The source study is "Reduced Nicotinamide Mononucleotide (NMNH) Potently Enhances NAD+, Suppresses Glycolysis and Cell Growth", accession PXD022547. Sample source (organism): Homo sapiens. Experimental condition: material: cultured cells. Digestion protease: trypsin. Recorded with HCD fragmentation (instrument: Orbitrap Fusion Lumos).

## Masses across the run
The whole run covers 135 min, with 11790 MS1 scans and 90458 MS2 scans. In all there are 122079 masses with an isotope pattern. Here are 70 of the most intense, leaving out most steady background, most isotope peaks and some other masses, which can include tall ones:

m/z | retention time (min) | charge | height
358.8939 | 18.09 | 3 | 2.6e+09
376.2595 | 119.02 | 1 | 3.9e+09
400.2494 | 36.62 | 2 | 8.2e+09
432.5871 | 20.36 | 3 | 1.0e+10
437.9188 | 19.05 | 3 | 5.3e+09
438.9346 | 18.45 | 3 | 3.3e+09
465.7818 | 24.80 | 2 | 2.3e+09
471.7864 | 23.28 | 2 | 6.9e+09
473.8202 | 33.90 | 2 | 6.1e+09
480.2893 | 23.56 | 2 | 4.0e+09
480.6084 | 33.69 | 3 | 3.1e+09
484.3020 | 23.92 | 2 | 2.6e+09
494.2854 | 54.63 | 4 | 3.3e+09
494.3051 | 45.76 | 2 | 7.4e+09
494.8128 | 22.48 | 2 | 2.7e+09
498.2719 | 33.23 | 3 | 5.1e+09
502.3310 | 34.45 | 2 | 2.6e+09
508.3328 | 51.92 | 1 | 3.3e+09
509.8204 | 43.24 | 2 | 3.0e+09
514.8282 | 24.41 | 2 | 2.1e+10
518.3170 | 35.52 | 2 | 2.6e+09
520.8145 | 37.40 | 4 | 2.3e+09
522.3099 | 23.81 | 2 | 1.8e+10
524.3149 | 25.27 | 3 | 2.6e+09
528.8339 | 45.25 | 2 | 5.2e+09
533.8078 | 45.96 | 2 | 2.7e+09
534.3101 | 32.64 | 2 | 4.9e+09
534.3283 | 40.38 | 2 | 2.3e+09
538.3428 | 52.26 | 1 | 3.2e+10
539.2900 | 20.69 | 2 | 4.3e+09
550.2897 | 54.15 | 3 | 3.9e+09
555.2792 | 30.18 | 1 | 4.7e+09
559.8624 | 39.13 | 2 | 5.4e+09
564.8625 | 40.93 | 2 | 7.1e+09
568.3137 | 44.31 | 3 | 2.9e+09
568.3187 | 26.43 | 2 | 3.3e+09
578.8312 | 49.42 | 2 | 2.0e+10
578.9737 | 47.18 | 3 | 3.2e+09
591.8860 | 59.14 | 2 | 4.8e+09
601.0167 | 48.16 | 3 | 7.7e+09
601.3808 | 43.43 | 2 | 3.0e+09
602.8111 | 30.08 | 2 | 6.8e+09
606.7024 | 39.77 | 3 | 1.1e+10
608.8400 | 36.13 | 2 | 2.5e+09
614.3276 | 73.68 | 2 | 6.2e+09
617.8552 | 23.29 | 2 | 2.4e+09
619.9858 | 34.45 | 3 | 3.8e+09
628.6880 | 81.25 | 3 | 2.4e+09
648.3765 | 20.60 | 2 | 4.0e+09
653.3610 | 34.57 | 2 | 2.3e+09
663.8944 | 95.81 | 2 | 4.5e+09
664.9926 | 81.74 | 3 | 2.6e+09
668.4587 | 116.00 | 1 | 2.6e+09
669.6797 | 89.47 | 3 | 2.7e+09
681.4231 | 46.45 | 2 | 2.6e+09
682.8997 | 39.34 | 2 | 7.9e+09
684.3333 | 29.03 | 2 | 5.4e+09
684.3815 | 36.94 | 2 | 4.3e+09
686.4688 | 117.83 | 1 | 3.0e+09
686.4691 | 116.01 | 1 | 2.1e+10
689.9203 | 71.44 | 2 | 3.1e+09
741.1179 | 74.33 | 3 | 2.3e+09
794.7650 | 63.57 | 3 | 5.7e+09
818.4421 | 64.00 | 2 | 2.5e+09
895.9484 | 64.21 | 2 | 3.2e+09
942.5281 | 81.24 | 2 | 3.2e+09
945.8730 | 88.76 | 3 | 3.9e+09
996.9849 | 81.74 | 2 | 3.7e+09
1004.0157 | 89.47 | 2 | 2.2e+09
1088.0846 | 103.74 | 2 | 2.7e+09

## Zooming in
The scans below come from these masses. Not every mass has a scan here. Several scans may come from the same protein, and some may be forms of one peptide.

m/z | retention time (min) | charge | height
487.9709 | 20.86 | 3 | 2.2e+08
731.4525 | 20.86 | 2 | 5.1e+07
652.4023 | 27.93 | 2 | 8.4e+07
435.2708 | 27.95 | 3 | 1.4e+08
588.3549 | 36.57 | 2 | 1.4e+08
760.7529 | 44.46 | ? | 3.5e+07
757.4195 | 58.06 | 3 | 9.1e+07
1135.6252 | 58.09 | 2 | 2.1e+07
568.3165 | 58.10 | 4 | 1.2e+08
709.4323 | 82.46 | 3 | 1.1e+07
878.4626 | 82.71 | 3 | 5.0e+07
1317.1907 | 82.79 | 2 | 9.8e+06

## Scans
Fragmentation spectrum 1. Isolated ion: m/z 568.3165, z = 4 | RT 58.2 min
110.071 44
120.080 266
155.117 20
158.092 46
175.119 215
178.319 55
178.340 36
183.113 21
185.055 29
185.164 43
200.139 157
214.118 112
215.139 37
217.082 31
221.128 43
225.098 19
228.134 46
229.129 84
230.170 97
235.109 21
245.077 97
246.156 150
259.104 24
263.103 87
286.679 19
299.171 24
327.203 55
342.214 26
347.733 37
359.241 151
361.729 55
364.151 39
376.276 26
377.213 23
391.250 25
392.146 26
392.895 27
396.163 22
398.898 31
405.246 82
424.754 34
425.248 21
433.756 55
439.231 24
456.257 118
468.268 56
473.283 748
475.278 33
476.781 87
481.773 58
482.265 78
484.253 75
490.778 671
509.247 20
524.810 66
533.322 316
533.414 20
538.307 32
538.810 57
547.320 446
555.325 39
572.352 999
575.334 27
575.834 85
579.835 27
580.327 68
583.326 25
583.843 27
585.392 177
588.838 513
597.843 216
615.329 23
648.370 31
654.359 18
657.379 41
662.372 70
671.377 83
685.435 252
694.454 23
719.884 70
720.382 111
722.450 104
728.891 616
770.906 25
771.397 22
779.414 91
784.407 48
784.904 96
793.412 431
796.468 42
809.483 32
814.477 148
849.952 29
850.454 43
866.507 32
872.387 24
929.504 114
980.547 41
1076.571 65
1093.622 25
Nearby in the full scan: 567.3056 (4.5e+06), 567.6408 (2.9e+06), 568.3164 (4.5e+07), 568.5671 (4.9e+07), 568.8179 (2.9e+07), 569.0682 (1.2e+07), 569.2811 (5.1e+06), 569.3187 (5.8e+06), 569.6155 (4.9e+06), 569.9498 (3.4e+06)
Call: NIK(tmt)HSGNITFDEIVNIAR 99%
Labelled peaks:
mz,ion
572.352,y5+
473.283,y4+
490.778,b7++
728.891,b11++
588.838,b9-H2O++
547.320,b8++
793.412,b12++
120.080,immonium F
685.435,y6+
597.843,b9++
175.119,y1+
585.392,b3+
200.139,a2+
359.241,y3+
246.156,y2+
814.477,y7+
456.257,y4-NH3+
929.504,y8+
214.118,int VN
720.382,b11-NH3++
722.450,b4+
245.077,int DE
230.170,cleaved tag
784.904,b12-NH3++
263.103,int FD
229.129,y2-NH3+
671.377,b10++
405.246,b5++
482.265,b7-NH3++
662.372,b10-H2O++
719.884,b11-H2O++
1076.571,y9+
481.773,b7-H2O++
538.810,b8-NH3++
361.729,b4++
433.756,b6++
327.203,int IVN
784.407,b12-H2O++
158.092,y1-NH3+
228.134,b2+
110.071,immonium H
850.454,b13++ isotope
796.468,y7-H2O+
980.547,b7+
364.151,int TFD
555.325,y5-NH3+
215.139,int IT
424.754,b6-H2O++
809.483,b5+
866.507,b6+
217.082,int DE-CO
398.898,b9+++
849.952,b13++
392.146,int FDE
342.214,y3-NH3+
1093.622,b8+
259.104,int SGN
299.171,int NIA
694.454,a4+
396.163,int HSGN
235.109,int FD-CO
225.098,int HS
286.679,y5++

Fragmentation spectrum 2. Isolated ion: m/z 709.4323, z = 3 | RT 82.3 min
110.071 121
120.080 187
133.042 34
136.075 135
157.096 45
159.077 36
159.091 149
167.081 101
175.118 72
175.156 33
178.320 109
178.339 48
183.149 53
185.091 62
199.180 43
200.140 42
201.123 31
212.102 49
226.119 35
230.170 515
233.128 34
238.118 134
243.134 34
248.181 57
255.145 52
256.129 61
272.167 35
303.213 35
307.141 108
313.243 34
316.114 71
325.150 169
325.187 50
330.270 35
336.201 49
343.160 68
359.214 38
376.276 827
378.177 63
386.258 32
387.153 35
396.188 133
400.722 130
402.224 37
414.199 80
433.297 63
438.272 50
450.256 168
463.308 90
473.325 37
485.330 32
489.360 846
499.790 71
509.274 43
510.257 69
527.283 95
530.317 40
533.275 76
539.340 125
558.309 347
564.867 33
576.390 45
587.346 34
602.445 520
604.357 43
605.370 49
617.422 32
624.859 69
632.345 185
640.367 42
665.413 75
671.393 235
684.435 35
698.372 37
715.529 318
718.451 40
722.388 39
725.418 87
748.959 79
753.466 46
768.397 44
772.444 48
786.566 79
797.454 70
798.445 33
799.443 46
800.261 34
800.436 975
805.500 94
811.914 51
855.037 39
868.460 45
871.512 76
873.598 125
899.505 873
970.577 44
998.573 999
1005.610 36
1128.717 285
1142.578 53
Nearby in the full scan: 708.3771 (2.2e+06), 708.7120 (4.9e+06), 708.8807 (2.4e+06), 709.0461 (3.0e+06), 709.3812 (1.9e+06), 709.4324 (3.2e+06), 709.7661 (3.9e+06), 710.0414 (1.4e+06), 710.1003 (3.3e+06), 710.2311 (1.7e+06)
Call: (tmt)-Q(deam)AQIEVVPSASALIIK(tmt) 95%
Labelled peaks:
mz,ion
998.573,b7+
800.436,b5+
899.505,b6+
489.360,y2+
376.276,y1+
602.445,y3+
230.170,cleaved tag
558.309,b3+
715.529,y4+
1128.717,y9+
671.393,b4+
238.118,int PSA-H2O
873.598,y6+
167.081,int PS-H2O
527.283,int PSASAL
414.199,int PSASA
786.566,y5+
871.512,a6+
343.160,int PSAS
185.091,int PS
256.129,int PSA
772.444,a5+
157.096,int PS-CO
970.577,a7+
530.317,a3+
359.214,b1+
159.077,int SA
243.134,int IE
564.867,y9++

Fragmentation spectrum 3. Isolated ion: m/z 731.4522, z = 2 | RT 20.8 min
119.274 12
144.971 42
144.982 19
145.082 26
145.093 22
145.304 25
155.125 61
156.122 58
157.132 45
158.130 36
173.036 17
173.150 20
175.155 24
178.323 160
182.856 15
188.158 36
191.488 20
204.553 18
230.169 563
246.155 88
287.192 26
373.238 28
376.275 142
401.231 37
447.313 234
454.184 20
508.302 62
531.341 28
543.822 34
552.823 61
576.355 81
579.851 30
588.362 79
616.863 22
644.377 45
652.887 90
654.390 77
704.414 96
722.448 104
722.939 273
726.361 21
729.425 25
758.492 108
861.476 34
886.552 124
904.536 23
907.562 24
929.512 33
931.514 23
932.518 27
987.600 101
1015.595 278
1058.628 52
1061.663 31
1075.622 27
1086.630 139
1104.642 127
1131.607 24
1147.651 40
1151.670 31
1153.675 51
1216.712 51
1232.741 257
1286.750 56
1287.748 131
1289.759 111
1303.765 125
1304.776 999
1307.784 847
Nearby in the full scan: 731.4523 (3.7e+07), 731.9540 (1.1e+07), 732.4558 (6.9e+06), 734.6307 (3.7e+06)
Call: (tmt)-GNK(tmt)QEAK(tmt) 99%
Labelled peaks:
mz,ion
230.169,cleaved tag
1015.595,b5+
722.939,precursor-NH3++
447.313,y2+
376.275,y1+
1086.630,b6+
886.552,b4+
758.492,b3+
722.448,precursor-H2O++
987.600,a5+
704.414,y4+
576.355,y3+
588.362,y6++
508.302,b5++
401.231,b2+
543.822,b6++
1061.663,y5+
579.851,y6-NH3++
531.341,y5++
373.238,a2+
287.192,b1+

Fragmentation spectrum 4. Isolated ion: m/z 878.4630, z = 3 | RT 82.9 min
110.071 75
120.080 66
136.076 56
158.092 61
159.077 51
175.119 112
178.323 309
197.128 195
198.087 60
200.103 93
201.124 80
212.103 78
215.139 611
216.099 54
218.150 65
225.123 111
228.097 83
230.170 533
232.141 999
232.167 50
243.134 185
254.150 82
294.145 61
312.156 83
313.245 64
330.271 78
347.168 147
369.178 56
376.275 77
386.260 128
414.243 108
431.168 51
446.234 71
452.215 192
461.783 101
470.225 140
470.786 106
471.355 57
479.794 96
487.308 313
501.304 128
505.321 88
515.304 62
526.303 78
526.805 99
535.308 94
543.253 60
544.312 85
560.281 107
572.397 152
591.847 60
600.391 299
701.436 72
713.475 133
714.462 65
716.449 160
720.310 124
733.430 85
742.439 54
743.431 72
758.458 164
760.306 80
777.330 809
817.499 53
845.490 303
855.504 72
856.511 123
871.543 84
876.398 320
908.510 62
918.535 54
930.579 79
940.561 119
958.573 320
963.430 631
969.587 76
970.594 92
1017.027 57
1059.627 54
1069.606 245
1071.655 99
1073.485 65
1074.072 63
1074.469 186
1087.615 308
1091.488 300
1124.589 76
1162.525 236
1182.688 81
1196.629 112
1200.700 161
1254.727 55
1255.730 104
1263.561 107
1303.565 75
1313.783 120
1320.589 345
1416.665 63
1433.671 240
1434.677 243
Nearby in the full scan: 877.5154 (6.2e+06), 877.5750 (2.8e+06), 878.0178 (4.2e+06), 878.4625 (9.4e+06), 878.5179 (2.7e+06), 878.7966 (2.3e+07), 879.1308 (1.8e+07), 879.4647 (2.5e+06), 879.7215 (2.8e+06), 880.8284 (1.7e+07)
Call: ELSGTIK(tmt)EILGTAQSVGC(cam)NVDGR 99%
Labelled peaks:
mz,ion
232.141,y2+
777.330,y7+
963.430,y9+
215.139,a2+
230.170,cleaved tag
1320.589,y13+
876.398,y8+
958.573,b7+
487.308,int K(tmt)E
1087.615,b8+
1091.488,y10+
600.391,int IK(tmt)E
1069.606,b8-H2O+
1434.677,y14+ isotope
1433.671,y14+
1162.525,y11+
1074.469,y10-NH3+
243.134,b2+
1200.700,b9+
572.397,int TIK(tmt)
347.168,y3+
470.225,b5-H2O+
713.475,int IK(tmt)EI
720.310,y6+
1313.783,b10+
940.561,b7-H2O+
175.119,y1+
225.123,b2-H2O+
560.281,y5+
1263.561,y12+
470.786,b7-H2O++
479.794,b7++
535.308,b8-H2O++
200.103,int AQ
544.312,b8++
312.156,b3-H2O+
1182.688,b9-H2O+
201.124,int LS
760.306,y7-NH3+
930.579,a7+
1303.565,y13-NH3+
701.436,int TIK(tmt)E
446.234,y4+
1073.485,y10-H2O+
1416.665,y14-NH3+
158.092,y1-NH3+
543.253,y5-NH3+
198.087,int QS-H2O
591.847,b9-H2O++
1017.027,y17++
369.178,b4-H2O+
1059.627,a8+
216.099,int QS
159.077,int GT
431.168,int VGC(cam)N

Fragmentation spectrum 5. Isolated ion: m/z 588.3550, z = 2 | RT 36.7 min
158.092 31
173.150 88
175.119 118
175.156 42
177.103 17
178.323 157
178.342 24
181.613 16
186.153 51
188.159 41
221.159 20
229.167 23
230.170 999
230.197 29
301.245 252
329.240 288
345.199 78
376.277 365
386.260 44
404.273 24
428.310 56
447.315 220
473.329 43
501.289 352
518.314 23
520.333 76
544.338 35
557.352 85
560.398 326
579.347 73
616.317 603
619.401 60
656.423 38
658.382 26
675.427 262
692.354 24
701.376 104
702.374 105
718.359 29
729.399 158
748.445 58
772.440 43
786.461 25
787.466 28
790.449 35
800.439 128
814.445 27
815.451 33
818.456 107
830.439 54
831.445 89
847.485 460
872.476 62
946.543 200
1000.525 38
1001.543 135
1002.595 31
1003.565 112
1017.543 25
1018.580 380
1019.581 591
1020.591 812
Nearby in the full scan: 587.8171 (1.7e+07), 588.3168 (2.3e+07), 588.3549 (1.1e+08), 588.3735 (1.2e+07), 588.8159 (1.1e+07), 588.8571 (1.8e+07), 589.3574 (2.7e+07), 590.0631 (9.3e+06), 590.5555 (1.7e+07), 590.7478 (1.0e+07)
Call: (tmt)-VGDDIAK(tmt) 99%
Labelled peaks:
mz,ion
230.170,cleaved tag
616.317,b4+
376.277,y1+
501.289,b3+
560.398,y3+
329.240,b1+
675.427,y4+
301.245,a1+
447.315,y2+
729.399,b5+
800.439,b6+
579.347,precursor-H2O++
386.260,b2+
772.440,y5-H2O+
790.449,y5+

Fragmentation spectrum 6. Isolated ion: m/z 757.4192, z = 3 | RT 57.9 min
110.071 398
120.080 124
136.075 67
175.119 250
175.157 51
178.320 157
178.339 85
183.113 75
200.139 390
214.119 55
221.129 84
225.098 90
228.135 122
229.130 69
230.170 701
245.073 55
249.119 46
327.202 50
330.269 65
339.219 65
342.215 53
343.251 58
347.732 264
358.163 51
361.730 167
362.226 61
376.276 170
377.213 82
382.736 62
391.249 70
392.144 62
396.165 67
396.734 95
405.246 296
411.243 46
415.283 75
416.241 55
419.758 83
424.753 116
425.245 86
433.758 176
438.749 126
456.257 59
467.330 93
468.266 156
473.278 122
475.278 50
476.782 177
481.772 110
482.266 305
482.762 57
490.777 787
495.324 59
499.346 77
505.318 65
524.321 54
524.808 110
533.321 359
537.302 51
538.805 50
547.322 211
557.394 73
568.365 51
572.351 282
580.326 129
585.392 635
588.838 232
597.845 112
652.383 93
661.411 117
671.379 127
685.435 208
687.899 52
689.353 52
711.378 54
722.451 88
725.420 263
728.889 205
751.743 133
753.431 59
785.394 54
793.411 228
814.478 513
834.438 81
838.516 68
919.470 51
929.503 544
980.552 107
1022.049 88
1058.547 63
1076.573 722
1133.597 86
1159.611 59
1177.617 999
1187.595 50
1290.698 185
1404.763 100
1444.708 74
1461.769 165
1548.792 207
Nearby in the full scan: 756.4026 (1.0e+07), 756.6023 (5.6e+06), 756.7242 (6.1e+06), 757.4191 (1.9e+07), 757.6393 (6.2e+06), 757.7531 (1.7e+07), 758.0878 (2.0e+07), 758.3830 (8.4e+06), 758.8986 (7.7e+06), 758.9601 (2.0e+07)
Same neutral mass as scan 1, in a different charge state and at about the same time. The peaks in common include that scan's b12++, y1+, y4+, y5+, y6+, y7+, y8+ and y9+.
Call: NIK(tmt)HSGNITFDEIVNIAR 99%
Labelled peaks:
mz,ion
1177.617,y10+
490.777,b7++
1076.573,y9+
230.170,cleaved tag
585.392,b3+
929.503,y8+
814.478,y7+
110.071,immonium H
200.139,a2+
482.266,b7-NH3++
405.246,b5++
572.351,y5+
175.119,y1+
588.838,b9-H2O++
793.411,b12++
547.322,b8++
685.435,y6+
1548.792,y14+
728.889,b11++
1290.698,y11+
433.758,b6++
361.730,b4++
1461.769,y13+
751.743,precursor-NH3+++
671.379,b10++
120.080,immonium F
473.278,y4+
228.135,b2+
424.753,b6-H2O++
597.845,b9++
481.772,b7-H2O++
980.552,b7+
1404.763,y12+
396.734,b5-NH3++
467.330,int K(tmt)H-CO
225.098,int HS
722.451,b4+
1022.049,y16++
425.245,b6-NH3++
834.438,y15-H2O++
557.394,a3+
229.130,y2-NH3+
396.165,int HSGN
392.144,int FDE
1159.611,y10-H2O+
495.324,int K(tmt)H
456.257,y4-NH3+
214.119,int VN
342.215,y3-NH3+
568.365,b3-NH3+
358.163,int DEI
327.202,int IVN
538.805,b8-NH3++

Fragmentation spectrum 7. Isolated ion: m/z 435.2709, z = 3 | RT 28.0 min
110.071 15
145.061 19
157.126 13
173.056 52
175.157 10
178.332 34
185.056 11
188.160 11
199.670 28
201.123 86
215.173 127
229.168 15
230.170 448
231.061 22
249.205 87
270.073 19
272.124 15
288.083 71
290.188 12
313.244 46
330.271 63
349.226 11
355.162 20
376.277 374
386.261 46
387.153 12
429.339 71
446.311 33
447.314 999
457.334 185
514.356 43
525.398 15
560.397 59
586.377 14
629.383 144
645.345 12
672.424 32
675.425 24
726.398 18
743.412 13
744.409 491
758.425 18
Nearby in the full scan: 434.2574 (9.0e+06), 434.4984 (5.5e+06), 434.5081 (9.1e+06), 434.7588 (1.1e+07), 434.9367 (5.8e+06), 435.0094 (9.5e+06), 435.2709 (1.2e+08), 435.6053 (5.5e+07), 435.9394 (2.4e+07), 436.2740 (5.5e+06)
Relative to scan 5, the neutral mass is about 128.10 Da heavier. The peaks in common include scan 5's y1+, y2+, y3+ and y4+. Moved by the same mass: scan 5's b1+ to 457.334 (b2+ here), b2+ to 514.356 (b3+ here), b3+ to 629.383 (b4+ here), b4+ to 744.409 (b5+ here).
Call: K(tmt)VGDDIAK(tmt) 85%; or another sequence or form 15%
Labelled peaks:
mz,ion
447.314,y2+
744.409,b5+
230.170,cleaved tag
376.277,y1+
457.334,b2+
629.383,b4+
288.083,int GDD
429.339,a2+
330.271,a1+
560.397,y3+
173.056,int GD
514.356,b3+
675.425,y4+
231.061,int DD
145.061,int GD-CO
726.398,b5-H2O+
272.124,int VGD
229.168,b2++
387.153,int VGDD

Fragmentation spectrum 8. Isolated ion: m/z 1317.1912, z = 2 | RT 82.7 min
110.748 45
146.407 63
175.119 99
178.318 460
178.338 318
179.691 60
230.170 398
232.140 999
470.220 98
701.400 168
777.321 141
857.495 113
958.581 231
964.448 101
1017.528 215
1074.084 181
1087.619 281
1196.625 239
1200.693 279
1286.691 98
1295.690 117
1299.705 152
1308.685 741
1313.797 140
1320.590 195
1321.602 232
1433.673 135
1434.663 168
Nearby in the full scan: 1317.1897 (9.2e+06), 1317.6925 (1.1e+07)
The same neutral mass as scan 4, at another charge and at about the same time. Shared peaks include scan 4's b8+, b9+, b10+, y1+, y2+, y7+, y13+ and y14+.
Call: ELSGTIK(tmt)EILGTAQSVGC(cam)NVDGR 90%
Labelled peaks:
mz,ion
232.140,y2+
1308.685,precursor-NH3++
230.170,cleaved tag
1087.619,b8+
1200.693,b9+
1321.602,y13+ isotope
958.581,b7+
1320.590,y13+
777.321,y7+
1313.797,b10+
1433.673,y14+
175.119,y1+
470.220,b5-H2O+

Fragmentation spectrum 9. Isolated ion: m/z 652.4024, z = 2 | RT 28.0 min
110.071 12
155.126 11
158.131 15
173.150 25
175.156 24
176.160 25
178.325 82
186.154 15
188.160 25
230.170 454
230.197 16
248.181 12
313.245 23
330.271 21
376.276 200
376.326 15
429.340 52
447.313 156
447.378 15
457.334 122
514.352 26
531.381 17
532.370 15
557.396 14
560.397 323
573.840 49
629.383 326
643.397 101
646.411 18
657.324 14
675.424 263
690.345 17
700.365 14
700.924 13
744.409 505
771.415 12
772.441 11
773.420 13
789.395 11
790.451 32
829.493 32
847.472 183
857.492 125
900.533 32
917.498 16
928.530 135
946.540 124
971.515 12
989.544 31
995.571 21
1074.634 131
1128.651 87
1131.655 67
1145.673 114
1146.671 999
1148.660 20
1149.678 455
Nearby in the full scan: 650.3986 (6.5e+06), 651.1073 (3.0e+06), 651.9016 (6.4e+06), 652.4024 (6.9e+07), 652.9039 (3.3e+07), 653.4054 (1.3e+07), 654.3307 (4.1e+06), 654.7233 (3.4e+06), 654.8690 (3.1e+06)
The same neutral mass as scan 7, at another charge and at about the same time. The peaks in common include scan 7's b2+, b3+, b4+, b5+, y1+, y2+, y3+ and y4+.
Call: K(tmt)VGDDIAK(tmt) 85%; or (tmt)-KVGDDIAK(tmt) 10%
Labelled peaks under the best match:
mz,ion
744.409,b5+
230.170,cleaved tag
629.383,b4+
560.397,y3+
675.424,y4+
376.276,y1+
847.472,y6+
447.313,y2+
928.530,b7+
857.492,b6+
946.540,y7+
457.334,b2+
643.397,precursor-H2O++
429.340,a2+
829.493,a6+
790.451,y5+
900.533,a7+
514.352,b3+
330.271,a1+
773.420,y5-NH3+
772.441,y5-H2O+

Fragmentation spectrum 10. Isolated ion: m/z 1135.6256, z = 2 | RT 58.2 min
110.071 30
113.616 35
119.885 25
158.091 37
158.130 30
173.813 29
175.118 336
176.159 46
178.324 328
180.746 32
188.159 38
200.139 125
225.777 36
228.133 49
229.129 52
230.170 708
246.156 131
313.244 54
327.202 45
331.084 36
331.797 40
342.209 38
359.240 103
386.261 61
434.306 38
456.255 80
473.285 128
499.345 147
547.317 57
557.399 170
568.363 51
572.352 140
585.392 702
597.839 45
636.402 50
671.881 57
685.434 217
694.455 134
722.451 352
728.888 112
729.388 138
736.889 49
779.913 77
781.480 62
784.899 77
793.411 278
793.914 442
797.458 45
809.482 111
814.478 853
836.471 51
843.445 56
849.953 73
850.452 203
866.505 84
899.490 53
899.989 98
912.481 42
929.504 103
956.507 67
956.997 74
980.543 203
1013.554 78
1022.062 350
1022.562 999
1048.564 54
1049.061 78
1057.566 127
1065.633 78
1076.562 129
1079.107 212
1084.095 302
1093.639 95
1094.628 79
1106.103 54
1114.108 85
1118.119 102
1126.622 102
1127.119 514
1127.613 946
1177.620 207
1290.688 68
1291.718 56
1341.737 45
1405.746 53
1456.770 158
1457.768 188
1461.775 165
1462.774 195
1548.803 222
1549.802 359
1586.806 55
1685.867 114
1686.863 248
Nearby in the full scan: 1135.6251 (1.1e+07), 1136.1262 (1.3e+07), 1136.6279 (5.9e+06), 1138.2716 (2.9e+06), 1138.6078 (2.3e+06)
The same neutral mass as scan 1, at another charge and at about the same time. Shared peaks include scan 1's y2+, y3+, y4+, y5+, y6+, y7+, y8+ and y9+.
Call: NIK(tmt)HSGNITFDEIVNIAR 99%
Labelled peaks:
mz,ion
1127.613,precursor-NH3++ isotope
814.478,y7+
230.170,cleaved tag
585.392,b3+
1127.119,precursor-NH3++
793.914,b12++ isotope
1549.802,y14+ isotope
722.451,b4+
1022.062,y16++
175.118,y1+
793.411,b12++
1548.803,y14+
685.434,y6+
1177.620,y10+
980.543,b7+
1462.774,y13+ isotope
1457.768,b11+ isotope
557.399,a3+
1461.775,y13+
1456.770,b11+
572.352,y5+
729.388,b11++ isotope
694.455,a4+
246.156,y2+
1076.562,y9+
473.285,y4+
200.139,a2+
1685.867,y15+
728.888,b11++
809.482,b5+
359.240,y3+
929.504,y8+
1126.622,precursor-H2O++
899.989,b14++ isotope
1093.639,b8+
866.505,b6+
456.255,y4-NH3+
1065.633,a8+
1049.061,b17++ isotope
1013.554,y16-NH3++
784.899,b12-NH3++
849.953,b13++
1290.688,y11+
956.507,b15++
843.445,y15++
1048.564,b17++
899.490,b14++
229.129,y2-NH3+
568.363,b3-NH3+
228.133,b2+
797.458,y7-NH3+
597.839,b9++
1341.737,b10+
327.202,int IVN
912.481,y8-NH3+
342.209,y3-NH3+
158.091,y1-NH3+
110.071,immonium H

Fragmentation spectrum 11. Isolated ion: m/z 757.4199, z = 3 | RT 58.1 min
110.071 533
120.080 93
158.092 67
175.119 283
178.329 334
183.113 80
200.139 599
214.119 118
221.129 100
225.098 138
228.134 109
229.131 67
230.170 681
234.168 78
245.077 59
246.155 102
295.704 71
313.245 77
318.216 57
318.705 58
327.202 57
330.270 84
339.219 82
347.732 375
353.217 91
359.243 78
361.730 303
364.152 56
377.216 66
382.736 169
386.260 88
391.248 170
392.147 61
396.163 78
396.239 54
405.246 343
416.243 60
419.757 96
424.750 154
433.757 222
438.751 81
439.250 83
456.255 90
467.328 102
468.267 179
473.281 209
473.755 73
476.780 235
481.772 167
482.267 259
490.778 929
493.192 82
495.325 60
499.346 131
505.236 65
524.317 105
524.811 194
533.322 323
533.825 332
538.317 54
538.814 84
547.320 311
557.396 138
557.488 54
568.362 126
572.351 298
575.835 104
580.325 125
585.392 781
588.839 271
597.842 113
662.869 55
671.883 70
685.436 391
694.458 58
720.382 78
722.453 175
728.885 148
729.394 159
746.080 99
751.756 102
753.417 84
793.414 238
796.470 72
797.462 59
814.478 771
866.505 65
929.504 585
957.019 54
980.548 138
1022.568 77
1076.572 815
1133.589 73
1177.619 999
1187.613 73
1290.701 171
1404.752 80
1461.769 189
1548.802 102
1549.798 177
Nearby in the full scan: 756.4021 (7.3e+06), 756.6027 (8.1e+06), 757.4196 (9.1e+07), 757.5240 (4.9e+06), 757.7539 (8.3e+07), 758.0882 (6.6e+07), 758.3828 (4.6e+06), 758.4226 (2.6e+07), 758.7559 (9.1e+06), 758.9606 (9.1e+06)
The same neutral mass as scan 1, at another charge and at about the same time. Recurring here: scan 1's y2+, y3+, y4+, y5+, y6+, y7+, y8+ and y9+.
Call: NIK(tmt)HSGNITFDEIVNIAR 99%
Labelled peaks:
mz,ion
1177.619,y10+
490.778,b7++
1076.572,y9+
585.392,b3+
814.478,y7+
230.170,cleaved tag
200.139,a2+
929.504,y8+
110.071,immonium H
685.436,y6+
405.246,b5++
547.320,b8++
361.730,b4++
572.351,y5+
175.119,y1+
588.839,b9-H2O++
482.267,b7-NH3++
793.414,b12++
433.757,b6++
473.281,y4+
1461.769,y13+
1549.798,y14+ isotope
722.453,b4+
1290.701,y11+
481.772,b7-H2O++
424.750,b6-H2O++
728.885,b11++
225.098,int HS
980.548,b7+
557.396,a3+
568.362,b3-NH3+
214.119,int VN
597.842,b9++
228.134,b2+
1548.802,y14+
467.328,int K(tmt)H-CO
246.155,y2+
120.080,immonium F
353.217,b4-NH3++
456.255,y4-NH3+
493.192,int TFDE
1404.752,y12+
396.163,int HSGN
359.243,y3+
720.382,b11-NH3++
796.470,y7-H2O+
229.131,y2-NH3+
158.092,y1-NH3+
866.505,b6+
392.147,int FDE
495.325,int K(tmt)H
245.077,int DE
694.458,a4+
327.202,int IVN
364.152,int TFD
662.869,b10-NH3++
538.317,b8-H2O++
396.239,b5-H2O++

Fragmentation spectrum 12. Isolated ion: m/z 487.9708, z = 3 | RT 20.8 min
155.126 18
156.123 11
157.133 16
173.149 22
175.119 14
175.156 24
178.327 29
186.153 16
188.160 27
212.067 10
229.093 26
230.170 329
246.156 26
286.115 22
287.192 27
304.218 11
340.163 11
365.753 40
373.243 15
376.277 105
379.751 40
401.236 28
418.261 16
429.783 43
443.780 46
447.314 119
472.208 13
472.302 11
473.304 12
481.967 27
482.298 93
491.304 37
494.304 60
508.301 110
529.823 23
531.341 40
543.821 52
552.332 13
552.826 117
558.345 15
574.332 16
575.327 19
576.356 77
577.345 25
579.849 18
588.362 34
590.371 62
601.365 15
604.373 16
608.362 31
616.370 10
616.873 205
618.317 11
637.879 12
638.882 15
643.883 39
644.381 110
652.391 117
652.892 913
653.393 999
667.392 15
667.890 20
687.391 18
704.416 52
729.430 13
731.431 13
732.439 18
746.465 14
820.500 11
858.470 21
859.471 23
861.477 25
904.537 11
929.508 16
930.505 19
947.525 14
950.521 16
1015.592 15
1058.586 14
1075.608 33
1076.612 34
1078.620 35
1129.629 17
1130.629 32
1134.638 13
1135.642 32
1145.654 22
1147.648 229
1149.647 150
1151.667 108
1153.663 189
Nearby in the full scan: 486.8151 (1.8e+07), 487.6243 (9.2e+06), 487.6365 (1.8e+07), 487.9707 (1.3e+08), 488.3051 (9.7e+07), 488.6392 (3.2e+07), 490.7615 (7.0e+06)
The same neutral mass as scan 3, at another charge and at about the same time. The peaks in common include that scan's b5++, b6++, y1+, y2+, y3+, y4+, y5++ and y6++.
Call: (tmt)-GNK(tmt)QEAK(tmt) 99%
Labelled peaks:
mz,ion
230.170,cleaved tag
447.314,y2+
508.301,b5++
376.277,y1+
482.298,precursor-NH3+++
576.356,y3+
704.416,y4+
543.821,b6++
443.780,b4++
531.341,y5++
379.751,b3++
588.362,y6++
401.236,b2+
287.192,b1+
481.967,precursor-H2O+++
579.849,y6-NH3++
687.391,y4-NH3+
558.345,y3-H2O+
373.243,a2+
1015.592,b5+

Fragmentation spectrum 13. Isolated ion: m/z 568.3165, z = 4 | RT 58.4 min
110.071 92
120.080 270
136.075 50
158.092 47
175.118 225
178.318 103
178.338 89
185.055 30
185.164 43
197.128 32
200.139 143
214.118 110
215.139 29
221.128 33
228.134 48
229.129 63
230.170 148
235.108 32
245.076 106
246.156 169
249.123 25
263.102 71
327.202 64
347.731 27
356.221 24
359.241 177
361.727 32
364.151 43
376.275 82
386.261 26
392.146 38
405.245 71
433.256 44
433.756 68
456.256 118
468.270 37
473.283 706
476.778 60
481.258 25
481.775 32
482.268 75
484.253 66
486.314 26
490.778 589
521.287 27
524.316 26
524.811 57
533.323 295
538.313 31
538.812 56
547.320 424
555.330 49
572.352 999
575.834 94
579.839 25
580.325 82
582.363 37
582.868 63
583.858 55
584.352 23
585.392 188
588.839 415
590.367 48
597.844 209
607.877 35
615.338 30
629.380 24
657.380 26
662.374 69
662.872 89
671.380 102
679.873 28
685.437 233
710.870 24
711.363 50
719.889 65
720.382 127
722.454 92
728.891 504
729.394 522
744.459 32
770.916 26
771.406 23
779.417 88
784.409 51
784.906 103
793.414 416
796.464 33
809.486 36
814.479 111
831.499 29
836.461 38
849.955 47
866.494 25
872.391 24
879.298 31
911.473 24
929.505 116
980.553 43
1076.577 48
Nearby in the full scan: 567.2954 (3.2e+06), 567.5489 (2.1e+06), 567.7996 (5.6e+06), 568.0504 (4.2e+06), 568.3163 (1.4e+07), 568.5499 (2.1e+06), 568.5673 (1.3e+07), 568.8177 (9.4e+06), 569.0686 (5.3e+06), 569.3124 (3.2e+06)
Same precursor as scan 1 and at about the same time. Shared peaks include that scan's y2+, y3+, y4+, y5+, y6+, y7+, y8+ and y9+.
Call: NIK(tmt)HSGNITFDEIVNIAR 99%
Labelled peaks:
mz,ion
572.352,y5+
473.283,y4+
490.778,b7++
729.394,b11++ isotope
728.891,b11++
547.320,b8++
793.414,b12++
588.839,b9-H2O++
120.080,immonium F
685.437,y6+
175.118,y1+
597.844,b9++
585.392,b3+
359.241,y3+
246.156,y2+
230.170,cleaved tag
200.139,a2+
720.382,b11-NH3++
456.256,y4-NH3+
929.505,y8+
814.479,y7+
214.118,int VN
245.076,int DE
784.906,b12-NH3++
671.380,b10++
722.454,b4+
110.071,immonium H
662.872,b10-NH3++
482.268,b7-NH3++
263.102,int FD
405.245,b5++
662.374,b10-H2O++
433.756,b6++
719.889,b11-H2O++
327.202,int IVN
229.129,y2-NH3+
538.812,b8-NH3++
784.409,b12-H2O++
555.330,y5-NH3+
1076.577,y9+
228.134,b2+
849.955,b13++
158.092,y1-NH3+
980.553,b7+
364.151,int TFD
392.146,int FDE
809.486,b5+
221.128,int TF-CO
796.464,y7-H2O+
235.108,int FD-CO
361.727,b4++
197.128,int IT-H2O
481.775,b7-H2O++
538.313,b8-H2O++
215.139,int IT
249.123,int TF

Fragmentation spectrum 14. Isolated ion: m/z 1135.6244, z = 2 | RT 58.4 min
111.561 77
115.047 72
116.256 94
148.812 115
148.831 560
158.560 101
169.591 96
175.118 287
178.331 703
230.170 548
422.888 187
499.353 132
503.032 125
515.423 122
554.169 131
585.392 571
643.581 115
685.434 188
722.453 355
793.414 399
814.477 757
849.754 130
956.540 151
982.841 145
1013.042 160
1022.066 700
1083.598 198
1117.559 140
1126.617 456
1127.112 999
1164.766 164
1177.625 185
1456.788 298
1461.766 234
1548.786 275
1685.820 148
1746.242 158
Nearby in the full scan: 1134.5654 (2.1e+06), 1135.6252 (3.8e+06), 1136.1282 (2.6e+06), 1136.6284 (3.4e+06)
The same neutral mass as scan 6, in a different charge state and at about the same time. The peaks in common include that scan's b12++, y1+, y6+, y7+, y10+, y13+, y14+ and y16++.
Call: NIK(tmt)HSGNITFDEIVNIAR 99%
Labelled peaks:
mz,ion
1127.112,precursor-NH3++
814.477,y7+
1022.066,y16++
585.392,b3+
230.170,cleaved tag
1126.617,precursor-H2O++
793.414,b12++
722.453,b4+
1456.788,b11+
175.118,y1+
1548.786,y14+
1461.766,y13+
685.434,y6+
1177.625,y10+
1013.042,b16++

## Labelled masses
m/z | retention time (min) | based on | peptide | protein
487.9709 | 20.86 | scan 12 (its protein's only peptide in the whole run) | (tmt)-GNK(tmt)QEAK(tmt) | GLRX3 (rests on one peptide)
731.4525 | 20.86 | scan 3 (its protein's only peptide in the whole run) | (tmt)-GNK(tmt)QEAK(tmt) | GLRX3 (rests on one peptide)
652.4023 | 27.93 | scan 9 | K(tmt)VGDDIAK(tmt) (site uncertain) | RPL12
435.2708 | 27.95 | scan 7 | K(tmt)VGDDIAK(tmt) | RPL12
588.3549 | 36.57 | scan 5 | (tmt)-VGDDIAK(tmt) | RPL12
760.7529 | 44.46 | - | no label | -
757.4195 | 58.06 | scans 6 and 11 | NIK(tmt)HSGNITFDEIVNIAR | RPL12
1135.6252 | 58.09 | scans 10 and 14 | NIK(tmt)HSGNITFDEIVNIAR | RPL12
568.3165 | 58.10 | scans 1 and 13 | NIK(tmt)HSGNITFDEIVNIAR | RPL12
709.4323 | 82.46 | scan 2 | (tmt)-Q(deam)AQIEVVPSASALIIK(tmt) | RPL12
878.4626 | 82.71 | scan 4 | ELSGTIK(tmt)EILGTAQSVGC(cam)NVDGR | RPL12
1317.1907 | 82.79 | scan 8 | ELSGTIK(tmt)EILGTAQSVGC(cam)NVDGR | RPL12

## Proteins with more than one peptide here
- Scans 1, 2, 4, 5, 6, 7, 8, 9, 10, 11, 13 and 14: 5 peptides of Large ribosomal subunit protein uL11 (RPL12, P30050). These scans cover residues 41-48, 68-83, 97-114 and 124-146 of its 165 residues.